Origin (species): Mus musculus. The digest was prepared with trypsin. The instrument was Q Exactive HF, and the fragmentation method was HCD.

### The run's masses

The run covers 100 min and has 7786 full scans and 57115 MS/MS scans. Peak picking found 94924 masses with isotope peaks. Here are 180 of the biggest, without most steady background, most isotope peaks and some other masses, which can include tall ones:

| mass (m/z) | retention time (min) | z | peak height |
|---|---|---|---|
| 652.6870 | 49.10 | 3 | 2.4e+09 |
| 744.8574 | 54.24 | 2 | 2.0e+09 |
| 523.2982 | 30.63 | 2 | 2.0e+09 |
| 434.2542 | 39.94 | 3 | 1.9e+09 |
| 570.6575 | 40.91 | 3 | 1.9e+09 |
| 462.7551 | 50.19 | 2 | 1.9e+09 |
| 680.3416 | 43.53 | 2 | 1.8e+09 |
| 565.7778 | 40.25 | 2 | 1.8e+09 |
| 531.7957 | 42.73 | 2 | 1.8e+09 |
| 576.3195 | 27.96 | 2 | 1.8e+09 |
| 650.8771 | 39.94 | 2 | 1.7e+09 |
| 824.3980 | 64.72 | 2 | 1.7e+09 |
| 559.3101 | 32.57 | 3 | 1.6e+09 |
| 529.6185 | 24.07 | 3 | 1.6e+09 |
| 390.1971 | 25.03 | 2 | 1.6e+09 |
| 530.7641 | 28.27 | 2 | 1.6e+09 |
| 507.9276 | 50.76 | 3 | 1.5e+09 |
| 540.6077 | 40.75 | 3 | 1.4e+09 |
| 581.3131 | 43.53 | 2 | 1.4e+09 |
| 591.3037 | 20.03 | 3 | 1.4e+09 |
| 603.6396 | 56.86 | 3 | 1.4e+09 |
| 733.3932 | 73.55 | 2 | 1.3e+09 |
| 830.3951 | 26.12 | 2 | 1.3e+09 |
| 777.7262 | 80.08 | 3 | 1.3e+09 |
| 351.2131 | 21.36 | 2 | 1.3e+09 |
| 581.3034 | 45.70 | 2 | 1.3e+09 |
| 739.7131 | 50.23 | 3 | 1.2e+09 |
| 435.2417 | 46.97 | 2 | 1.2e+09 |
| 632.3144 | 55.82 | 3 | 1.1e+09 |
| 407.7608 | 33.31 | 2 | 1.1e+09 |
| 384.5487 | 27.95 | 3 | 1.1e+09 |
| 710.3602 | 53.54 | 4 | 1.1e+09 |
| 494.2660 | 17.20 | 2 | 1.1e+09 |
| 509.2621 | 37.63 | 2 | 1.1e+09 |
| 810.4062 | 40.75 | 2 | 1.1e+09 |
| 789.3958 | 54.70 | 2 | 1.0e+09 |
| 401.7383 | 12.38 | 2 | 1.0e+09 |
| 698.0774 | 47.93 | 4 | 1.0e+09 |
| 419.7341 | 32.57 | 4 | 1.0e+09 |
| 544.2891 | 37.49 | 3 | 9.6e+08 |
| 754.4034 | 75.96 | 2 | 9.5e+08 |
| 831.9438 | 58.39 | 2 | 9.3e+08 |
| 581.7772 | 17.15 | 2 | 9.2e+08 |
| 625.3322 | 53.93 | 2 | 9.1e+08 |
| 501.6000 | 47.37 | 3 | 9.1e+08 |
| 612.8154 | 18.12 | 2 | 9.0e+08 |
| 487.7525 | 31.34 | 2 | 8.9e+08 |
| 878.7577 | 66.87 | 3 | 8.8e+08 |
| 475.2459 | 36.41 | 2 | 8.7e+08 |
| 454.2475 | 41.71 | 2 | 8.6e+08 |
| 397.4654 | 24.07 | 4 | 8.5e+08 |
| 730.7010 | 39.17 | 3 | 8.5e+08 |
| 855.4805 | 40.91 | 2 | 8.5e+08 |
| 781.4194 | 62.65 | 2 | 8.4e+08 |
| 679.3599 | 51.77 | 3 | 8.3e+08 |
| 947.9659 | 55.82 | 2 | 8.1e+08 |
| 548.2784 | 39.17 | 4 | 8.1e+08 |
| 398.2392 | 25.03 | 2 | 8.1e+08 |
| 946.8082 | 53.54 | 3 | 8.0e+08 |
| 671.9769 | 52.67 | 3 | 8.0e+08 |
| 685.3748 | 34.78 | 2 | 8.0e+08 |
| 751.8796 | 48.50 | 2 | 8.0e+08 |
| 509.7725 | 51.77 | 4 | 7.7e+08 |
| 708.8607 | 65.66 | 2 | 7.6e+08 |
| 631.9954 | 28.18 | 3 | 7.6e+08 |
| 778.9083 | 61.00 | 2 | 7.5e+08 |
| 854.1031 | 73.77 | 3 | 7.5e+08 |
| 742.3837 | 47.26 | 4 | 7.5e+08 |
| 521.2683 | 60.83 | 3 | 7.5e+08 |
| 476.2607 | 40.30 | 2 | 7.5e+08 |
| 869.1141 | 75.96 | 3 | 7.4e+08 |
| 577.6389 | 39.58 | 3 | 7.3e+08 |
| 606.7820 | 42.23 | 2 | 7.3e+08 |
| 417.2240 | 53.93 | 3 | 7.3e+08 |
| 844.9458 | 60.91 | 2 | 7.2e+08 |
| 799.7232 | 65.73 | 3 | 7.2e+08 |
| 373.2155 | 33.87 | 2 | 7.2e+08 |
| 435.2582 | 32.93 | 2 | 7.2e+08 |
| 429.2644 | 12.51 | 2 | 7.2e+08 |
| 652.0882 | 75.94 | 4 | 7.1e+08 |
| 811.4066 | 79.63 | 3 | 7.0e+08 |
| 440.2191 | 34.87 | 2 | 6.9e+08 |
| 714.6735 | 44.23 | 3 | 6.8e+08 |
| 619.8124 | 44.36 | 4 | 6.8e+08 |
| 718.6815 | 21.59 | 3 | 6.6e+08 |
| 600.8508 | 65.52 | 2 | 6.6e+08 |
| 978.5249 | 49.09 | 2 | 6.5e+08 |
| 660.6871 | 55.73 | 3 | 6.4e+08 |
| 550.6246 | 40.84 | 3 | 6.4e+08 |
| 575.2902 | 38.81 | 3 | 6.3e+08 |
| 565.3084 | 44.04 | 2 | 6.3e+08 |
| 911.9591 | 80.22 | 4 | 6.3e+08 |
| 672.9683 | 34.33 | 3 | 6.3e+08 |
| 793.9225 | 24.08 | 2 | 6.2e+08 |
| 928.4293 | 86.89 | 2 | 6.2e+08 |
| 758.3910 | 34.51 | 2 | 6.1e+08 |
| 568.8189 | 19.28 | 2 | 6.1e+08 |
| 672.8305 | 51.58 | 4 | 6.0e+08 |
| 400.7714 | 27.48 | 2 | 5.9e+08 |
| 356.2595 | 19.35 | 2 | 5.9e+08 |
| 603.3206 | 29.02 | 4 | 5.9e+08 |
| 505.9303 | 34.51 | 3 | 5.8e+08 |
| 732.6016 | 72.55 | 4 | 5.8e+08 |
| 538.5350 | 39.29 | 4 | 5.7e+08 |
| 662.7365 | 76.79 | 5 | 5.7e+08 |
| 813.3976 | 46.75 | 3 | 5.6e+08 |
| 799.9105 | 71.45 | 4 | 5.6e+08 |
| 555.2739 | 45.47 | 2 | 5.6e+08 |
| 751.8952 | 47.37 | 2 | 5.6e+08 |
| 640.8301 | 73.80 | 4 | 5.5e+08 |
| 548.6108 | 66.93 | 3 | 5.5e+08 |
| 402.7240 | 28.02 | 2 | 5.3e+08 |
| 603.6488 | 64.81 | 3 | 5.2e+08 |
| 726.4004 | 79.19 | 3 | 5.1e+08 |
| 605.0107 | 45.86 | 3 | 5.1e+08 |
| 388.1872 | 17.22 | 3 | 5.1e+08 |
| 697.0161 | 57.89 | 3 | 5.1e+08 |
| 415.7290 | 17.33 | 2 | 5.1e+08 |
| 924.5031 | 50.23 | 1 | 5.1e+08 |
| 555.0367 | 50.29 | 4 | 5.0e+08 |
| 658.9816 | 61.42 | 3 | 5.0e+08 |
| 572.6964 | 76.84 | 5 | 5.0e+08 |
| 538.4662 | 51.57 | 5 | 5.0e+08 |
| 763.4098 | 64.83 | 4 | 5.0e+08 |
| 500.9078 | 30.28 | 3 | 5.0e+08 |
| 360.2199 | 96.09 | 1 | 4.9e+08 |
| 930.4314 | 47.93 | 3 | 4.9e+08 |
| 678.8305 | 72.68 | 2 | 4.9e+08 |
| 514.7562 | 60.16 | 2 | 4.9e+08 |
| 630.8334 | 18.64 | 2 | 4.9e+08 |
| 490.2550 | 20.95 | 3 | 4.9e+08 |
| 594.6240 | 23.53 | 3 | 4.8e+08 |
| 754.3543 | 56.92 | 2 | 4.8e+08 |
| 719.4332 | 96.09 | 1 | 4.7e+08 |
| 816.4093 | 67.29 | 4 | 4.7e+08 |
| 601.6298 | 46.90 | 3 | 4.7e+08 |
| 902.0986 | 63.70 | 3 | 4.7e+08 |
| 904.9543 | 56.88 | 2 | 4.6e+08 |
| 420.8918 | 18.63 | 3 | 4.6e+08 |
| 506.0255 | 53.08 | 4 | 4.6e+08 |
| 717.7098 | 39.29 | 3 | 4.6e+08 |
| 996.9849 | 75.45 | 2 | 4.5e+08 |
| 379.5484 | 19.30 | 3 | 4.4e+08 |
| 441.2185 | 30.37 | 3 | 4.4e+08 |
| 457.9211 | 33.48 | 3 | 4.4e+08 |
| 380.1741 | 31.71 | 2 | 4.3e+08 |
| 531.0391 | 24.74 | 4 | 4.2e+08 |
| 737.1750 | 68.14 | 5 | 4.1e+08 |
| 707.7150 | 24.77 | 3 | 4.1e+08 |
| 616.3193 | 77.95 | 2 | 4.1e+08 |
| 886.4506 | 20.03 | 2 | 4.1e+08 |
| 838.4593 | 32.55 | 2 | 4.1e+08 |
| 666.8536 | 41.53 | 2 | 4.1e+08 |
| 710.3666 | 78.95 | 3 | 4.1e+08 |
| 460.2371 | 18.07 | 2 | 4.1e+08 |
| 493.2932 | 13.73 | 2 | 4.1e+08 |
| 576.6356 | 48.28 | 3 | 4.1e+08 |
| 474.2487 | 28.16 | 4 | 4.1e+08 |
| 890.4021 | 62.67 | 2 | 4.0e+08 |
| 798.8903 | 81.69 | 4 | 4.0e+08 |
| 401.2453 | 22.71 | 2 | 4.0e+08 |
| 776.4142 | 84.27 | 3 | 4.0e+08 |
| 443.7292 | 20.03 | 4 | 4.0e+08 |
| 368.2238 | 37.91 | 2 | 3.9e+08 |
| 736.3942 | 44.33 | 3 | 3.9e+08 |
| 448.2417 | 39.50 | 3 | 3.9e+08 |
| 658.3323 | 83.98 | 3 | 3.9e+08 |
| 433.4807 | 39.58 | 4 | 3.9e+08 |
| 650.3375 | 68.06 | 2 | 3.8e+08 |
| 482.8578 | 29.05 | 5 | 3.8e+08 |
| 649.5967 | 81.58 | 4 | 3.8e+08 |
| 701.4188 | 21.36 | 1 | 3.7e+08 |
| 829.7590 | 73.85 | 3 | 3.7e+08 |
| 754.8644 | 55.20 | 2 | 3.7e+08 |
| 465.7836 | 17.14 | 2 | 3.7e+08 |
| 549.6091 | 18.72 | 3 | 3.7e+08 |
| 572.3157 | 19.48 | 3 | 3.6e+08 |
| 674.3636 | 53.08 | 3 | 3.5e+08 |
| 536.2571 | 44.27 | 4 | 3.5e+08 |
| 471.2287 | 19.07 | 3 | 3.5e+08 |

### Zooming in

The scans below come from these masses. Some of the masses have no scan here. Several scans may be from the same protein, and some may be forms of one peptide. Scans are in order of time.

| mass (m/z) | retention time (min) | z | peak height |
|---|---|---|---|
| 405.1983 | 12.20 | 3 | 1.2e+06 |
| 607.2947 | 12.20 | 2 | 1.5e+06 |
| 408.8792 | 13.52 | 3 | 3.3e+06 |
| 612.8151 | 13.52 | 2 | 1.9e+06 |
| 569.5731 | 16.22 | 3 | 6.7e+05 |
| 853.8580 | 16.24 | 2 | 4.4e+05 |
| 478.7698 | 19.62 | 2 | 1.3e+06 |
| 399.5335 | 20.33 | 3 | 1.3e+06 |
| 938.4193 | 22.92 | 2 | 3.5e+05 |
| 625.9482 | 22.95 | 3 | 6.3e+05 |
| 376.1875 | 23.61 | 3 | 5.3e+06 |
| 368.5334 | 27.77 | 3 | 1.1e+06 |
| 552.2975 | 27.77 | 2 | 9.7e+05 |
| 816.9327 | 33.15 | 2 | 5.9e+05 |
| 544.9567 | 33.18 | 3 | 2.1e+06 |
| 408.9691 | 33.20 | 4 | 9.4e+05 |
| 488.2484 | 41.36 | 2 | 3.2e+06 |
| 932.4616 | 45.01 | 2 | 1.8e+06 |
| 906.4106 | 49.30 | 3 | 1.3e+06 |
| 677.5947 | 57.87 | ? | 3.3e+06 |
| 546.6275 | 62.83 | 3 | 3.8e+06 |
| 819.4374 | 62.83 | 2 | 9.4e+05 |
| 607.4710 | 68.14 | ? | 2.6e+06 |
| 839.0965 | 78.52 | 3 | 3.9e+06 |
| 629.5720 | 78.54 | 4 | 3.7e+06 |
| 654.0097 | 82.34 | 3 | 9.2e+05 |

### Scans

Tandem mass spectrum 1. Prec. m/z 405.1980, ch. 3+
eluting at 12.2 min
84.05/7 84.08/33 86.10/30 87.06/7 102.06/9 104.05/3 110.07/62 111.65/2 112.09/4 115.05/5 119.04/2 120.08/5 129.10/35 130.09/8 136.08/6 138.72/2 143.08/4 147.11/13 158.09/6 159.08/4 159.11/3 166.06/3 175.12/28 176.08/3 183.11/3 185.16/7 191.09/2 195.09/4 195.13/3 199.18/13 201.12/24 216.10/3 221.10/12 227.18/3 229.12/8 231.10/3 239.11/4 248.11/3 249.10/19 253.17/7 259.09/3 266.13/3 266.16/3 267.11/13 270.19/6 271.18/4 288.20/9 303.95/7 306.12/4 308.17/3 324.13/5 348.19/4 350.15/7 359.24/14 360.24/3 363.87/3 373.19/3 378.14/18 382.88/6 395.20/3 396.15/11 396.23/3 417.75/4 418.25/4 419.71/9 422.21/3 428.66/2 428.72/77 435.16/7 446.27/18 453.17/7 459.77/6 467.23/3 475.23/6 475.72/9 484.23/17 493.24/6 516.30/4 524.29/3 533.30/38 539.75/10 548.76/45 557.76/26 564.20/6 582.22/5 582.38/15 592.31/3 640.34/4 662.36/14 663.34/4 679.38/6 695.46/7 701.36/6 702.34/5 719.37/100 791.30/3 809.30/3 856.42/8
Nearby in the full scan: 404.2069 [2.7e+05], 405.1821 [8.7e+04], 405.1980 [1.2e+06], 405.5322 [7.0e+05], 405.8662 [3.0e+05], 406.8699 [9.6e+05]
Interpretation: VEEHGESSALR (prob. 99%)
Protein: Obscurin (Obscn, A2AAJ9)
Labelled peaks: {"84.05": "imm. E-H2O", "86.10": "imm. L/I", "102.06": "imm. E", "110.07": "imm. H", "112.09": "imm. R-NH3", "158.09": "y1-NH3", "159.08": "internal SA", "175.12": "y1", "195.09": "internal HG", "201.12": "a2", "229.12": "b2", "231.10": "internal EE-CO", "239.11": "internal EH-CO", "248.11": "b4^2+", "249.10": "internal EH-H2O", "259.09": "internal EE", "267.11": "internal EH", "270.19": "y2-H2O", "271.18": "y2-NH3", "288.20": "y2", "306.12": "internal EHG-H2O", "324.13": "internal EHG", "359.24": "y3", "378.14": "internal EEH-H2O", "396.15": "internal EEH", "419.71": "y8-H2O^2+", "428.72": "y8^2+", "446.27": "y4", "453.17": "internal EEHG", "484.23": "y9-H2O^2+", "493.24": "y9^2+", "533.30": "y5", "548.76": "y10-H2O^2+", "557.76": "y10^2+", "701.36": "y7-H2O", "702.34": "y7-NH3", "719.37": "y7", "856.42": "y8"}

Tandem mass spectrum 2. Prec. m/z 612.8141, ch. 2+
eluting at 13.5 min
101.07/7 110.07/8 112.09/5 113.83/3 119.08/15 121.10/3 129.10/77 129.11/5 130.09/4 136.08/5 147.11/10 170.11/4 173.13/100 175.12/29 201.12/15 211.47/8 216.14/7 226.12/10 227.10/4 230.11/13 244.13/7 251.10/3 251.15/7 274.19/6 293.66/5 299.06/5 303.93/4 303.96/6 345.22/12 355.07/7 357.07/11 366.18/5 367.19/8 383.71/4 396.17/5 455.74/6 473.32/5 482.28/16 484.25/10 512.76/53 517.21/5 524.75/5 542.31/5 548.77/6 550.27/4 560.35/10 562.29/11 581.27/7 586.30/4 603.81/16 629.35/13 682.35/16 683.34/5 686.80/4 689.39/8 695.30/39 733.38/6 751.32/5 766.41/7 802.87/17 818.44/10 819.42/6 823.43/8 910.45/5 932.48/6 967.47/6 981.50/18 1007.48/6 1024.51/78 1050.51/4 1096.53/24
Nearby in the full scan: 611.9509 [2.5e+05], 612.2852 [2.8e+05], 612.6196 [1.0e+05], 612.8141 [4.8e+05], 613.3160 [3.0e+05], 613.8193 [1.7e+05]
Interpretation: TVGGSGHFHAVR (prob. 99%)
Protein: Obscurin (Obscn, A2AAJ9)
Labelled peaks: {"110.07": "imm. H", "112.09": "imm. R-NH3", "129.11": "imm. R", "173.13": "a2", "175.12": "y1", "201.12": "b2", "274.19": "y2", "345.22": "y3", "383.71": "y6^2+", "455.74": "y8^2+", "482.28": "y4", "484.25": "y9^2+", "512.76": "y10^2+", "562.29": "y11^2+", "603.81": "precursor-H2O^2+", "629.35": "y5", "766.41": "y6", "823.43": "y7", "1007.48": "y10-NH3", "1024.51": "y10", "1050.51": "b11"}

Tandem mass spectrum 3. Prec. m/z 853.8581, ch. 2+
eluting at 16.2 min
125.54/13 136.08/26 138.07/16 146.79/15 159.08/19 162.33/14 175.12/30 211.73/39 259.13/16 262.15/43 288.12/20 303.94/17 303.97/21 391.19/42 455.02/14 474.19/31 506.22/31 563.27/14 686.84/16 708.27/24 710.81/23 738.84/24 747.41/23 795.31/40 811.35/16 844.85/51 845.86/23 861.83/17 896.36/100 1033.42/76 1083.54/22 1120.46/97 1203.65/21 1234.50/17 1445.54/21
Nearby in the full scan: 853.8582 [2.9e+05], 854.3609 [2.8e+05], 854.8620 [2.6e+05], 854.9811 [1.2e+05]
Interpretation: TGEADLSHTSSDDESR (prob. 99%)
Protein: Obscurin (Obscn, A2AAJ9)
Labelled peaks: {"159.08": "b2", "175.12": "y1", "262.15": "y2", "288.12": "b3", "391.19": "y3", "474.19": "b5", "506.22": "y4", "708.27": "y6", "795.31": "y7", "811.35": "b8", "844.85": "precursor-H2O^2+", "896.36": "y8", "1033.42": "y9", "1120.46": "y10"}

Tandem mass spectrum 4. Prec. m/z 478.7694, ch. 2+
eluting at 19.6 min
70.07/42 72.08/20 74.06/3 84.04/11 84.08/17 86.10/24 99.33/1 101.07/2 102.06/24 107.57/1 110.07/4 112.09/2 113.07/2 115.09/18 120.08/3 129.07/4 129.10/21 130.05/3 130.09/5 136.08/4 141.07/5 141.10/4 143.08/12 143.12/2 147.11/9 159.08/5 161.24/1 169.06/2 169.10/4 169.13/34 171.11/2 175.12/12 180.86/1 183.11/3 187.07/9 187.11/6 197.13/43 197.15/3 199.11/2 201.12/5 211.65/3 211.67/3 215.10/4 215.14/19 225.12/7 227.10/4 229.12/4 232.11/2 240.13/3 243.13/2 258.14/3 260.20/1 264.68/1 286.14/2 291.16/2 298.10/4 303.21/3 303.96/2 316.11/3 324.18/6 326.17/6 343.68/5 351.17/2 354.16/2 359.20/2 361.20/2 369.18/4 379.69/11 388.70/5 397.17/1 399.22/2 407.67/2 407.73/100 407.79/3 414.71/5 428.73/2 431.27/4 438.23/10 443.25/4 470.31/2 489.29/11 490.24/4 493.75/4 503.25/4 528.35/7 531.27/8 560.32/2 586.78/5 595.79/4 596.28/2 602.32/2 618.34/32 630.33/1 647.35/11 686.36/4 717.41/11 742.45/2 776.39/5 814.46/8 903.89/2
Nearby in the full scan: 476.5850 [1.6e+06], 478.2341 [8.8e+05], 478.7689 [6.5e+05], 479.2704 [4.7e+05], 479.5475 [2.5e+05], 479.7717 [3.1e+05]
Interpretation: AAPVEWRK (prob. 99%)
Protein: Obscurin (Obscn, A2AAJ9)
Labelled peaks: {"70.07": "imm. P", "72.08": "imm. V", "84.04": "imm. E-H2O", "84.08": "imm. K-NH3", "102.06": "imm. E", "112.09": "imm. R-NH3", "115.09": "a2", "129.10": "y1-H2O", "130.09": "y1-NH3", "143.08": "b2", "147.11": "y1", "240.13": "b3", "303.21": "y2", "326.17": "internal PVE", "359.20": "y5^2+", "407.73": "y6^2+", "443.25": "y7^2+", "489.29": "y3", "618.34": "y4", "717.41": "y5", "814.46": "y6"}

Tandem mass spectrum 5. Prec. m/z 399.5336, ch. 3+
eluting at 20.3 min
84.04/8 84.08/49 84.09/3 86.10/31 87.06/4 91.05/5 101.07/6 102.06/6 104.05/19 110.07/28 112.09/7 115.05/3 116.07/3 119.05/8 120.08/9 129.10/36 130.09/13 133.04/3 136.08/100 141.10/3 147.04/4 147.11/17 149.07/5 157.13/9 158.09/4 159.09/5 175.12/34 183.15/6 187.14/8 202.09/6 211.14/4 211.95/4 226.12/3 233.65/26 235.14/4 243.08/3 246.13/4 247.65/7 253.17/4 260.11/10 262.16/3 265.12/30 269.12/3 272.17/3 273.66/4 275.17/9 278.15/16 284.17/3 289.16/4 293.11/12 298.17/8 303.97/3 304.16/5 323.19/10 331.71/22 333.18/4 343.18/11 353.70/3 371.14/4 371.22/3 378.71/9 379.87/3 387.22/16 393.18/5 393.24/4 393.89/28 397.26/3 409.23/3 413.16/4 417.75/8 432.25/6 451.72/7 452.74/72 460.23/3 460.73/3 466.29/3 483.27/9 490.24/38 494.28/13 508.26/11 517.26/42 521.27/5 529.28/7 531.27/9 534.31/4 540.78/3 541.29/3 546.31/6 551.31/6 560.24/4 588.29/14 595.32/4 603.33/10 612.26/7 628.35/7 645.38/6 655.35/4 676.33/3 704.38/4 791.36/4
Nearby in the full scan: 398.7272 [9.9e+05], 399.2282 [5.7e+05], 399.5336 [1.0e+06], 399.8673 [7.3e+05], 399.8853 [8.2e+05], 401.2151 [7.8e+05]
Interpretation: YEMQVSAGRR (prob. 99%)
Protein: Obscurin (Obscn, A2AAJ9)
Labelled peaks: {"84.04": "imm. E-H2O", "101.07": "imm. Q", "102.06": "imm. E", "104.05": "imm. M", "112.09": "imm. R-NH3", "136.08": "imm. Y", "158.09": "y1-NH3", "175.12": "y1", "265.12": "a2", "273.66": "y5^2+", "293.11": "b2", "323.19": "y6^2+", "371.22": "y3-NH3", "378.71": "y7-NH3^2+", "387.22": "y7^2+", "452.74": "y8^2+", "508.26": "y9-H2O^2+", "517.26": "y9^2+", "529.28": "y5-NH3", "546.31": "y5", "628.35": "y6-NH3", "645.38": "y6"}
Probably mixed in: LRSHTIWER [z=3] - y2 304.16, y3 490.24, b4 494.28, y4 603.33, y5 704.38

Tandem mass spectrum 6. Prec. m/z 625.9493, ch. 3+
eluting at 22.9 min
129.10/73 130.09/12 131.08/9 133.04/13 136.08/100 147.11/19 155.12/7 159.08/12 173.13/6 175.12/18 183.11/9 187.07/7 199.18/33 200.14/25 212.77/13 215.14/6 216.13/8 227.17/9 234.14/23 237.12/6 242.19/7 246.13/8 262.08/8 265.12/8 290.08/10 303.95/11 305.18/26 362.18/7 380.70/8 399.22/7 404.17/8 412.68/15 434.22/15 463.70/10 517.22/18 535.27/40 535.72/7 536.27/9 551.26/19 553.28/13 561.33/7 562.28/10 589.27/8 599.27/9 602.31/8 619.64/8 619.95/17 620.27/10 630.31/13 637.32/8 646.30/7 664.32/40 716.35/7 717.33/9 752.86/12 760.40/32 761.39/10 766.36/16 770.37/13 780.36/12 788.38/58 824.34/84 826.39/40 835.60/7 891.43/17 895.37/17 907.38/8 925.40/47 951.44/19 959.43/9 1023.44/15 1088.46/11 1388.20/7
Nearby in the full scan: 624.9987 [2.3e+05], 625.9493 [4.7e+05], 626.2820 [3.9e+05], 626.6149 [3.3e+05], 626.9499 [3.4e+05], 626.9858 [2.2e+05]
Interpretation: ASLKDSGEYTC[+57.0215]ETEASK (prob. 99%)
Protein: Obscurin (Obscn, A2AAJ9)
Labelled peaks: {"129.10": "y1-H2O", "130.09": "y1-NH3", "131.08": "a2", "133.04": "imm. C(cam)", "136.08": "imm. Y", "147.11": "y1", "159.08": "b2", "187.07": "internal GE", "216.13": "y2-H2O", "234.14": "y2", "237.12": "internal YT-CO", "242.19": "internal LK", "262.08": "internal TC[+57.0215]", "265.12": "internal YT", "290.08": "internal C[+57.0215]E", "305.18": "y3", "404.17": "y7-NH3^2+", "412.68": "y7^2+", "434.22": "y4", "535.27": "y5", "535.72": "y9-H2O^2+", "602.31": "b6", "619.95": "precursor-H2O^3+", "620.27": "precursor-NH3^3+", "646.30": "y6-H2O", "664.32": "y6", "770.37": "b8-H2O", "788.38": "b8", "824.34": "y7", "907.38": "y8-H2O", "925.40": "y8", "951.44": "b9", "1088.46": "y9"}

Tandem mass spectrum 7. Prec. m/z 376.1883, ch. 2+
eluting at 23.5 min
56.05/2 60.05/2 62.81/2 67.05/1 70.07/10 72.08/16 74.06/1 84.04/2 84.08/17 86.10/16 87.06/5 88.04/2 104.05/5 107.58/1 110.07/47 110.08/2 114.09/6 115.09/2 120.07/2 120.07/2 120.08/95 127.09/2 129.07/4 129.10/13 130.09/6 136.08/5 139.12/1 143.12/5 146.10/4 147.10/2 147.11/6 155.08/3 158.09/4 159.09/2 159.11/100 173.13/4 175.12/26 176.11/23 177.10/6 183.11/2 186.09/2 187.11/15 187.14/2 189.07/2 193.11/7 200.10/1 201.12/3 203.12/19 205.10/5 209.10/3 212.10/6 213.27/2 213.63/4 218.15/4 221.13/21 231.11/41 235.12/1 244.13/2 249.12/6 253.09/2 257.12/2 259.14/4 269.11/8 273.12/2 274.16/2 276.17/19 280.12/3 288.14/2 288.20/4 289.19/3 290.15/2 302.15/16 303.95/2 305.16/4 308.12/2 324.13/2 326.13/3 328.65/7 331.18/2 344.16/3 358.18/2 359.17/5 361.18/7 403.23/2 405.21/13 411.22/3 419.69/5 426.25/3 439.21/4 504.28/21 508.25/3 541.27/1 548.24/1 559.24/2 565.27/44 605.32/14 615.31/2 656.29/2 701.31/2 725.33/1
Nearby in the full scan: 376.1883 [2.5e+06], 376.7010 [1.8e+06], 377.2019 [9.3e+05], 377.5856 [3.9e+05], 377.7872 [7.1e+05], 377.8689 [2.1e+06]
Interpretation: SVGFADR (prob. 90%)
Protein: Obscurin (Obscn, A2AAJ9)
Labelled peaks: {"60.05": "a1", "72.08": "imm. V", "88.04": "imm. D", "120.08": "imm. F", "158.09": "y1-NH3", "159.11": "a2", "175.12": "y1", "187.11": "b2", "244.13": "b3", "273.12": "y2-NH3", "290.15": "y2", "344.16": "y3-NH3", "361.18": "y3", "508.25": "y4", "548.24": "y5-NH3", "565.27": "y5"}
Probably mixed in: HMGLFDHAAK [z=3] - y1 147.11, y2 218.15, b2 269.11, y3 289.19, b3 326.13, y4 426.25, b4 439.21, y5 541.27, b6 701.31

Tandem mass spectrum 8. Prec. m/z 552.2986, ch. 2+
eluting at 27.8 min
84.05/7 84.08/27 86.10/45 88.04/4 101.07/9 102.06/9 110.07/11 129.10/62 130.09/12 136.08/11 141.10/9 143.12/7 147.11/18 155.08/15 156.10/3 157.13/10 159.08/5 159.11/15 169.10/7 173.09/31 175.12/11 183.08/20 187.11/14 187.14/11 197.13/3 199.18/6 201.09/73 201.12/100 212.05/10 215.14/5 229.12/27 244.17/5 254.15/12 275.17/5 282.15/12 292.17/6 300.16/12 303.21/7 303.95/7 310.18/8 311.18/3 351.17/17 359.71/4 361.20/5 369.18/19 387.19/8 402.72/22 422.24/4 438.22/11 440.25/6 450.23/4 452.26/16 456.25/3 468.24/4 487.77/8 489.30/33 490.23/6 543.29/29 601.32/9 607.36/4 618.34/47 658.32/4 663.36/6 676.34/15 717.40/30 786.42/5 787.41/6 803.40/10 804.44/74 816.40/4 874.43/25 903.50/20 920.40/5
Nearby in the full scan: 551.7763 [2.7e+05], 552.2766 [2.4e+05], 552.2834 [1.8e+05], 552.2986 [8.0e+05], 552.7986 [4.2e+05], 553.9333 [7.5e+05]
Interpretation: EAVSVEWRK (prob. 90%)
Protein: Obscurin (Obscn, A2AAJ9)
Labelled peaks: {"84.05": "imm. E-H2O", "84.08": "imm. K-NH3", "102.06": "a1", "129.10": "y1-H2O", "130.09": "y1-NH3", "147.11": "y1", "159.11": "internal VS-CO", "169.10": "internal VS-H2O", "173.09": "a2", "183.08": "b2-H2O", "187.11": "internal VS", "201.09": "b2", "201.12": "internal VE-CO", "229.12": "internal VE", "282.15": "b3-H2O", "300.16": "b3", "303.21": "y2", "369.18": "b4-H2O", "387.19": "b4", "402.72": "y6^2+", "452.26": "y7^2+", "468.24": "b5-H2O", "487.77": "y8^2+", "489.30": "y3", "543.29": "precursor-H2O^2+", "618.34": "y4", "717.40": "y5", "786.42": "y6-H2O", "787.41": "y6-NH3", "804.44": "y6", "903.50": "y7"}

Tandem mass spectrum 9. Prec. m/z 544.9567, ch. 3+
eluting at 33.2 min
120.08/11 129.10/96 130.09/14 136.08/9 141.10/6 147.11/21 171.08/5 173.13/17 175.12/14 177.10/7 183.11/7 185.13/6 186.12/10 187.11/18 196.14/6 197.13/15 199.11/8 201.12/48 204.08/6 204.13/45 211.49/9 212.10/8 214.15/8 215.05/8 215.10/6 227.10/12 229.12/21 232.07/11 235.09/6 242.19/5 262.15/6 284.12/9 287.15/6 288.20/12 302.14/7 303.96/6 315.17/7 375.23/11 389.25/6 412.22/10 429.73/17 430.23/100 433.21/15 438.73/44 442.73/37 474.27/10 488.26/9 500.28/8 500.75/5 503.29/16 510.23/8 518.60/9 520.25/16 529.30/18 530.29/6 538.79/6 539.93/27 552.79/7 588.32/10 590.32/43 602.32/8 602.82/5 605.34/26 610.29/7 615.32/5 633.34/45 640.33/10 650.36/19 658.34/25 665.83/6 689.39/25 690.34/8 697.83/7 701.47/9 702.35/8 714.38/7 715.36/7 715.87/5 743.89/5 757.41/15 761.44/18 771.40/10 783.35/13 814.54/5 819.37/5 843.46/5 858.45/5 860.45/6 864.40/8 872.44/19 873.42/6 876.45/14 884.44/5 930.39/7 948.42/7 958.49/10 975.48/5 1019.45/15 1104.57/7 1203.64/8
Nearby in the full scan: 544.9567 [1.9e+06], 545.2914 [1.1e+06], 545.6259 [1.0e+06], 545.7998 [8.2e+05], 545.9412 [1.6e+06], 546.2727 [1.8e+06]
Interpretation: FRESLKDVEVPEGK (prob. 99%)
Protein: Obscurin (Obscn, A2AAJ9)
Labelled peaks: {"120.08": "imm. F", "129.10": "y1-H2O", "130.09": "y1-NH3", "147.11": "y1", "186.12": "y2-H2O", "187.11": "y2-NH3", "204.13": "y2", "284.12": "internal PEG", "287.15": "b2-NH3", "315.17": "y3-H2O", "412.22": "y4-H2O", "429.73": "b7-H2O^2+", "430.23": "y4", "438.73": "b7^2+", "488.26": "b8^2+", "520.25": "b4", "529.30": "y5", "552.79": "b9^2+", "602.32": "b10^2+", "605.34": "a5", "615.32": "b5-H2O", "633.34": "b5", "640.33": "y6-H2O", "658.34": "y6", "715.36": "b12^2+", "743.89": "b13^2+", "757.41": "y7", "761.44": "b6", "858.45": "b7-H2O", "872.44": "y8", "876.45": "b7", "958.49": "b8-NH3", "1104.57": "b9", "1203.64": "b10"}
Probably mixed in: QLDEKDAM[+15.9949]VSQLSR [z=3] - y1 175.12, y2 262.15, y3 375.23, y4 503.29, y5 590.32, y6 689.39

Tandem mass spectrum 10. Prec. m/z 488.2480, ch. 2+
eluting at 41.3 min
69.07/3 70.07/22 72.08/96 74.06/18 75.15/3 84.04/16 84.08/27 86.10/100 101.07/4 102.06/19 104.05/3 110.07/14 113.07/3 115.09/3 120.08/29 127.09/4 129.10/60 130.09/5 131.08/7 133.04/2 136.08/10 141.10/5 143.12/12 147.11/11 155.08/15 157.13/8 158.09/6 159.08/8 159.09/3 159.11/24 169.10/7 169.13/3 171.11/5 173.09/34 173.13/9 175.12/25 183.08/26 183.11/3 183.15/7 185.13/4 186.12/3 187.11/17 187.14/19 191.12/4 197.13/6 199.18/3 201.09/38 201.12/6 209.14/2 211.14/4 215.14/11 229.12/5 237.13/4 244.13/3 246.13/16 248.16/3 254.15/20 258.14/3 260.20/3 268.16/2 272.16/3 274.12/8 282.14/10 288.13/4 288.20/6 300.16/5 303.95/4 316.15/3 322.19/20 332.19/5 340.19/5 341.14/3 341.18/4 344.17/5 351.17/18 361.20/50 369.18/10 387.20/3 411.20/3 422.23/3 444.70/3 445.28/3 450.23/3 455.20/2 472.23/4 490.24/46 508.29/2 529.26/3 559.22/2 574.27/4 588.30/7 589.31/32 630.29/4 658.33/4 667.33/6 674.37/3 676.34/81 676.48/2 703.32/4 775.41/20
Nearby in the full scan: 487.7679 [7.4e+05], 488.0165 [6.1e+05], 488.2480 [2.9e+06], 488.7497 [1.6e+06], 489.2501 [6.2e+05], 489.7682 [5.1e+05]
Compared with scan 8, the neutral mass is about 128.10 Da lighter. Shared peaks include scan 8's b2 and b3. Shifted by that mass: scan 8's y2 to 175.12 (y1 here), y3 to 361.20 (y2 here), y4 to 490.24 (y3 here), y5 to 589.31 (y4 here), y6 to 676.34 (y5 here).
Interpretation: EAVSVEWR (prob. 99%)
Protein: Obscurin (Obscn, A2AAJ9)
Labelled peaks: {"72.08": "imm. V", "84.04": "imm. E-H2O", "102.06": "a1", "143.12": "internal AV-CO", "158.09": "y1-NH3", "159.09": "imm. W", "159.11": "internal VS-CO", "169.10": "internal VS-H2O", "171.11": "internal AV", "173.09": "a2", "175.12": "y1", "183.08": "b2-H2O", "187.11": "internal VS", "201.09": "b2", "229.12": "internal VE", "258.14": "internal AVS", "272.16": "a3", "282.14": "b3-H2O", "300.16": "b3", "316.15": "internal SVE", "344.17": "y2-NH3", "361.20": "y2", "369.18": "b4-H2O", "472.23": "y3-H2O", "490.24": "y3", "589.31": "y4", "658.33": "y5-H2O", "676.34": "y5", "775.41": "y6"}

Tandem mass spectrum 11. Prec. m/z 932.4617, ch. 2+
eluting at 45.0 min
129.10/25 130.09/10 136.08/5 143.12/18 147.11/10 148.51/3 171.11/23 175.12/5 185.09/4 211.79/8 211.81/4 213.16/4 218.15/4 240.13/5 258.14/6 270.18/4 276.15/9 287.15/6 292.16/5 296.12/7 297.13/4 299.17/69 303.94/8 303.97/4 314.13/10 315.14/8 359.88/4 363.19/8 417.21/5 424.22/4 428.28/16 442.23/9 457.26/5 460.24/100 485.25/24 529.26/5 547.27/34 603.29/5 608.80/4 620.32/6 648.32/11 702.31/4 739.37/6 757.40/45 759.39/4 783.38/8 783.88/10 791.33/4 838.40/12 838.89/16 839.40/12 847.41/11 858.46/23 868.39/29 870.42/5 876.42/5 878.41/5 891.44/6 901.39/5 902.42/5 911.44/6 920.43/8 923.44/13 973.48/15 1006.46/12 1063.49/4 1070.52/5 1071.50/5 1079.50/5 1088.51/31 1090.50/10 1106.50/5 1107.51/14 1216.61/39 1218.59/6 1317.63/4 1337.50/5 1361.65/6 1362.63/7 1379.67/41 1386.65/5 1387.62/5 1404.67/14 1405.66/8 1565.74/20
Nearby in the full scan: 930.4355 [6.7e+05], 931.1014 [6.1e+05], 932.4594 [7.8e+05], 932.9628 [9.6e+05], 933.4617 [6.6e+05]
Interpretation: AVQWYKDDTPLSPSEK (prob. 99%)
Protein: Obscurin (Obscn, A2AAJ9)
Labelled peaks: {"129.10": "y1-H2O", "130.09": "y1-NH3", "136.08": "imm. Y", "143.12": "a2", "147.11": "y1", "171.11": "b2", "185.09": "internal SP", "258.14": "y2-H2O", "276.15": "y2", "287.15": "internal QW-CO", "292.16": "internal YK", "296.12": "internal DTP-H2O", "299.17": "b3", "314.13": "internal DTP", "315.14": "internal QW", "363.19": "y3", "442.23": "y4-H2O", "457.26": "a4", "460.24": "y4", "485.25": "b4", "529.26": "y5-H2O", "547.27": "y5", "608.80": "y11^2+", "620.32": "a5", "648.32": "b5", "757.40": "y7", "783.38": "y13^2+", "783.88": "y13^2+ isotope", "838.40": "y14-H2O^2+", "838.89": "y14-NH3^2+", "847.41": "y14^2+", "858.46": "y8", "891.44": "b7", "973.48": "y9", "1006.46": "b8", "1088.51": "y10", "1107.51": "b9", "1216.61": "y11", "1361.65": "y12-H2O", "1362.63": "y12-NH3", "1379.67": "y12", "1386.65": "b12-H2O", "1404.67": "b12", "1565.74": "y13"}

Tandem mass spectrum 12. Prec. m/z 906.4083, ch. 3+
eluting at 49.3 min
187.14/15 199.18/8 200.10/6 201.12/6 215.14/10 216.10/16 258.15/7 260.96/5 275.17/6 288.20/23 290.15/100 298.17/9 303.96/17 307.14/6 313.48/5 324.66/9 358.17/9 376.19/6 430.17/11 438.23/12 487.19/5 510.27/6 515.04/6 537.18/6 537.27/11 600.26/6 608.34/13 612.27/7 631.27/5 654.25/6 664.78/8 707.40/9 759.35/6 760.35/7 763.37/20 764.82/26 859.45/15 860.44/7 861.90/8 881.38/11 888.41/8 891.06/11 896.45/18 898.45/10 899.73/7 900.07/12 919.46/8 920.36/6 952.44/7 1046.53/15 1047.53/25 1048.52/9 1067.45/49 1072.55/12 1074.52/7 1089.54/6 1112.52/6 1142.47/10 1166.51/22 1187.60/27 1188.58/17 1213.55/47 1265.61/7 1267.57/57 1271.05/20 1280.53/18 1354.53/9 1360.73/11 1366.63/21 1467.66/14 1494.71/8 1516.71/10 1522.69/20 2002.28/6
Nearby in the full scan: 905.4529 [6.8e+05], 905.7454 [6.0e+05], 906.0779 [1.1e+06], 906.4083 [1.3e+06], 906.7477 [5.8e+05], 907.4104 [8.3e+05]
Interpretation: TLTVSGLREDDAEEYVC[+57.0215]ESRDDR at M+2 (prob. 90%)
Protein: Obscurin (Obscn, A2AAJ9)
Labelled peaks: {"187.14": "a2", "215.14": "b2", "258.15": "internal SGL", "290.15": "y2", "298.17": "b3-H2O", "324.66": "y5^2+", "600.26": "y9^2+", "664.78": "y10^2+", "764.82": "y12^2+", "899.73": "precursor-H2O^3+", "900.07": "precursor-NH3^3+", "920.36": "y7-NH3", "1072.55": "b10", "1142.47": "y19-NH3^2+", "1187.60": "b11", "1213.55": "b21^2+", "1271.05": "b22^2+", "1516.71": "b14"}

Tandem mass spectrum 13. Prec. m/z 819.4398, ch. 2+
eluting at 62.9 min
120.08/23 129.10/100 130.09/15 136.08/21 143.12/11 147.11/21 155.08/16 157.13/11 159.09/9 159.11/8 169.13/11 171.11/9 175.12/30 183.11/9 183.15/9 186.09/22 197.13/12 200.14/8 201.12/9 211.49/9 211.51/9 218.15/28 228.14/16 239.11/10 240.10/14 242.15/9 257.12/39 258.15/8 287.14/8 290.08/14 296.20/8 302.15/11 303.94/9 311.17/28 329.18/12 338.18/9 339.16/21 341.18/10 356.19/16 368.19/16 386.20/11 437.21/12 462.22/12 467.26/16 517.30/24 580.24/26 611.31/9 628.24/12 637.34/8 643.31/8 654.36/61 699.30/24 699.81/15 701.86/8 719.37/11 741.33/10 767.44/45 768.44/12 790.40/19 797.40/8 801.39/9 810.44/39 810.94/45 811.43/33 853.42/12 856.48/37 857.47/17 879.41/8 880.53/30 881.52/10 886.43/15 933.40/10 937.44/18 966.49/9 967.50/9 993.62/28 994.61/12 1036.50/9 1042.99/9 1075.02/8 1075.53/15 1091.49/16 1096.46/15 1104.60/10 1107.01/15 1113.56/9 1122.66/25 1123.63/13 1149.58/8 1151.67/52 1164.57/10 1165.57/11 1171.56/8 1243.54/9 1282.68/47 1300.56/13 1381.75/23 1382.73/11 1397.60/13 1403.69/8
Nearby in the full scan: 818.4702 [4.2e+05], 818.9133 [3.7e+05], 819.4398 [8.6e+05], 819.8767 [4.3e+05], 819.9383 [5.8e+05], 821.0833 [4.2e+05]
Interpretation: QGAVC[+57.0215]ELLIHGLEAK (prob. 99%)
Protein: Obscurin (Obscn, A2AAJ9)
Labelled peaks: {"129.10": "y1-H2O", "130.09": "y1-NH3", "147.11": "y1", "186.09": "b2", "200.14": "y2-H2O", "201.12": "y2-NH3", "218.15": "y2", "228.14": "internal GAV", "239.11": "b3-H2O", "240.10": "b3-NH3", "257.12": "b3", "329.18": "y3-H2O", "338.18": "b4-H2O", "339.16": "b4-NH3", "356.19": "b4", "437.21": "internal HGLE", "517.30": "y5", "628.24": "b6-NH3", "637.34": "b12-H2O^2+", "654.36": "y6", "701.86": "b13-H2O^2+", "741.33": "b7-NH3", "767.44": "y7", "810.44": "precursor-H2O^2+", "810.94": "precursor-NH3^2+", "853.42": "b8-H2O", "880.53": "y8", "967.50": "b9-NH3", "993.62": "y9", "1122.66": "y10", "1282.68": "y11", "1381.75": "y12", "1403.69": "b13-NH3"}

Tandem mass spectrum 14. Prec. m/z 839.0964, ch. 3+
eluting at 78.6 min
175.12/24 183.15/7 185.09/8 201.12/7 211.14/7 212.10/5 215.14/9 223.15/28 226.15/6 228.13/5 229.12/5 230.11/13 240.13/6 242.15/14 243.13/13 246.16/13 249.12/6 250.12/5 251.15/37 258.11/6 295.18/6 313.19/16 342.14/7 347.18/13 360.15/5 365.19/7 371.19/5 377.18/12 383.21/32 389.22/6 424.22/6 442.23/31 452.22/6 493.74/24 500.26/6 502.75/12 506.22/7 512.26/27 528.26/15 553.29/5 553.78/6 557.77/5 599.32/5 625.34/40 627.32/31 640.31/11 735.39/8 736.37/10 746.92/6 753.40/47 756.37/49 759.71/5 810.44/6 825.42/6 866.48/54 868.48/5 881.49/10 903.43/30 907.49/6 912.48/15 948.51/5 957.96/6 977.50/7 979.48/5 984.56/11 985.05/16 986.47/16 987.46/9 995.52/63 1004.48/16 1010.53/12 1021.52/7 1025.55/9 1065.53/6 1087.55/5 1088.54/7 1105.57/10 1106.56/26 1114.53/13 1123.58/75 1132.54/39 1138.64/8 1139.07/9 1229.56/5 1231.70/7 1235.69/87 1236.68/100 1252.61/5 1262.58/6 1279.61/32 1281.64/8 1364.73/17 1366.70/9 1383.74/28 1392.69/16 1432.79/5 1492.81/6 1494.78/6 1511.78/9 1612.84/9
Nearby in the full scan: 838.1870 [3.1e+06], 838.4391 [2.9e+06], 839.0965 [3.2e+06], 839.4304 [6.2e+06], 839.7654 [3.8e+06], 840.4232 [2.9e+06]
Interpretation: HLNYVEFTQFLQELQLEHAR (prob. 99%)
Protein: Electrogenic aspartate/glutamate antiporter SLC25A12, mitochondrial (Slc25a12, Q8BH59)
Labelled peaks: {"175.12": "y1", "201.12": "internal VE-CO", "212.10": "internal TQ-H2O", "215.14": "internal EL-CO", "223.15": "a2", "228.13": "internal LN", "229.12": "internal VE", "230.11": "internal TQ", "242.15": "internal LQ", "243.13": "internal EL", "246.16": "y2", "249.12": "internal FT", "251.15": "b2", "258.11": "internal QE", "347.18": "b3-H2O", "365.19": "b3", "371.19": "internal LQE", "377.18": "internal NYV", "383.21": "y3", "389.22": "internal QFL", "452.22": "b7^2+", "493.74": "b8-H2O^2+", "500.26": "a4", "502.75": "b8^2+", "506.22": "internal NYVE", "512.26": "y4", "528.26": "b4", "553.29": "y9-H2O^2+", "553.78": "y9-NH3^2+", "557.77": "b9-H2O^2+", "599.32": "a5", "625.34": "y5", "627.32": "b5", "640.31": "b10^2+", "735.39": "y6-H2O", "736.37": "y6-NH3", "753.40": "y6", "756.37": "b6", "866.48": "y7", "903.43": "b7", "986.47": "b8-H2O", "987.46": "b8-NH3", "995.52": "y8", "1004.48": "b8", "1105.57": "y9-H2O", "1106.56": "y9-NH3", "1114.53": "b9-H2O", "1123.58": "y9", "1132.54": "b9", "1262.58": "b10-NH3", "1279.61": "b10", "1366.70": "y11-NH3", "1383.74": "y11", "1392.69": "b11", "1494.78": "y12-NH3", "1612.84": "y13"}

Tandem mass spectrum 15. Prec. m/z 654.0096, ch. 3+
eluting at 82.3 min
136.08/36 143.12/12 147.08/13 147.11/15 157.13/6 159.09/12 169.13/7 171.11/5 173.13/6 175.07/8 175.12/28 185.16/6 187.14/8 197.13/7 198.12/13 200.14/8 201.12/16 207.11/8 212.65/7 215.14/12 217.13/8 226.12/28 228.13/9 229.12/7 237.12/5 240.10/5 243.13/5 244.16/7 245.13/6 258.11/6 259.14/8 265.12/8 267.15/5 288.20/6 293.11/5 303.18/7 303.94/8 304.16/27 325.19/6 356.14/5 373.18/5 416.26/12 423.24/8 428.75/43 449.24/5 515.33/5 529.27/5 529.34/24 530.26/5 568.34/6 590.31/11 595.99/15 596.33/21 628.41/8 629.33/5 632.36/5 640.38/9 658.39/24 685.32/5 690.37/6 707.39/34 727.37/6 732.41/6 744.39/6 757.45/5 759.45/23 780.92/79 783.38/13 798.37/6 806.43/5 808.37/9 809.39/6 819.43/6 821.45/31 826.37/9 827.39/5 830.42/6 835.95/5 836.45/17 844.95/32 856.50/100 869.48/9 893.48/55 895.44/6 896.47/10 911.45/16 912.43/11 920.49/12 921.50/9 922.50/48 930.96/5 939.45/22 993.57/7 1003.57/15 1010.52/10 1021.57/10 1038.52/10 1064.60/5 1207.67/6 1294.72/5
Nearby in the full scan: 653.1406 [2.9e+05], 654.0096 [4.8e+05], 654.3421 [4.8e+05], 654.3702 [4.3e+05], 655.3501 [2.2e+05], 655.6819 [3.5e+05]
Interpretation: not identified

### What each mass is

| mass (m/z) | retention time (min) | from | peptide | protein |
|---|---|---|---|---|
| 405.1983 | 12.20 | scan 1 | VEEHGESSALR | Obscn |
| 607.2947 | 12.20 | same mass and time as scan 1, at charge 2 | VEEHGESSALR | Obscn |
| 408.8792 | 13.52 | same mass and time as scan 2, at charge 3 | TVGGSGHFHAVR | Obscn |
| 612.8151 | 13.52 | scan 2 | TVGGSGHFHAVR | Obscn |
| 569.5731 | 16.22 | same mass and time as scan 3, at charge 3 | TGEADLSHTSSDDESR | Obscn |
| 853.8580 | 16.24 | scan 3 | TGEADLSHTSSDDESR | Obscn |
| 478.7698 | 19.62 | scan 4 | AAPVEWRK | Obscn |
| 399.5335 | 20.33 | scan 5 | YEMQVSAGRR | Obscn |
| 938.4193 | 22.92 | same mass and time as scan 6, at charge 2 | ASLKDSGEYTC[+57.0215]ETEASK | Obscn |
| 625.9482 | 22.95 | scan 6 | ASLKDSGEYTC[+57.0215]ETEASK | Obscn |
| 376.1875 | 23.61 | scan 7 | SVGFADR | Obscn |
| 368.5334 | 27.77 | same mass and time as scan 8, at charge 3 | EAVSVEWRK | Obscn |
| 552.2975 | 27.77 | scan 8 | EAVSVEWRK | Obscn |
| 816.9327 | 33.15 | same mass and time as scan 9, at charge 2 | FRESLKDVEVPEGK | Obscn |
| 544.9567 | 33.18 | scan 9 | FRESLKDVEVPEGK | Obscn |
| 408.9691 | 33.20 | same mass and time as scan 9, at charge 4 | FRESLKDVEVPEGK | Obscn |
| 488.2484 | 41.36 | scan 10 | EAVSVEWR | Obscn |
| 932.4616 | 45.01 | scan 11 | AVQWYKDDTPLSPSEK | Obscn |
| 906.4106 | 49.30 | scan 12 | TLTVSGLREDDAEEYVC[+57.0215]ESRDDR at M+2 | Obscn |
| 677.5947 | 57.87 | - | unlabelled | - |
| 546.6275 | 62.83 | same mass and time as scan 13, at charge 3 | QGAVC[+57.0215]ELLIHGLEAK | Obscn |
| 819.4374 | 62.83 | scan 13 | QGAVC[+57.0215]ELLIHGLEAK | Obscn |
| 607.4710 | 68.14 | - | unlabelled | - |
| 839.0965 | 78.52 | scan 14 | HLNYVEFTQFLQELQLEHAR | Slc25a12 |
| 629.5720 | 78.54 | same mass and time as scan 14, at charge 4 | HLNYVEFTQFLQELQLEHAR | Slc25a12 |
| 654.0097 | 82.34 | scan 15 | unlabelled | - |

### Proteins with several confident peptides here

- Scans 1, 2, 3, 4, 5, 6, 7, 8, 9, 10, 11, 12 and 13: 13 peptides of Obscurin (Obscn, A2AAJ9). These scans cover residues 159-169, 750-759, 2297-2319, 2481-2487, 2930-2945, 3208-3219, 3320-3336, 3619-3632, 3820-3827, 4950-4958, 5065-5079 and 5744-5759 of its 8886 residues.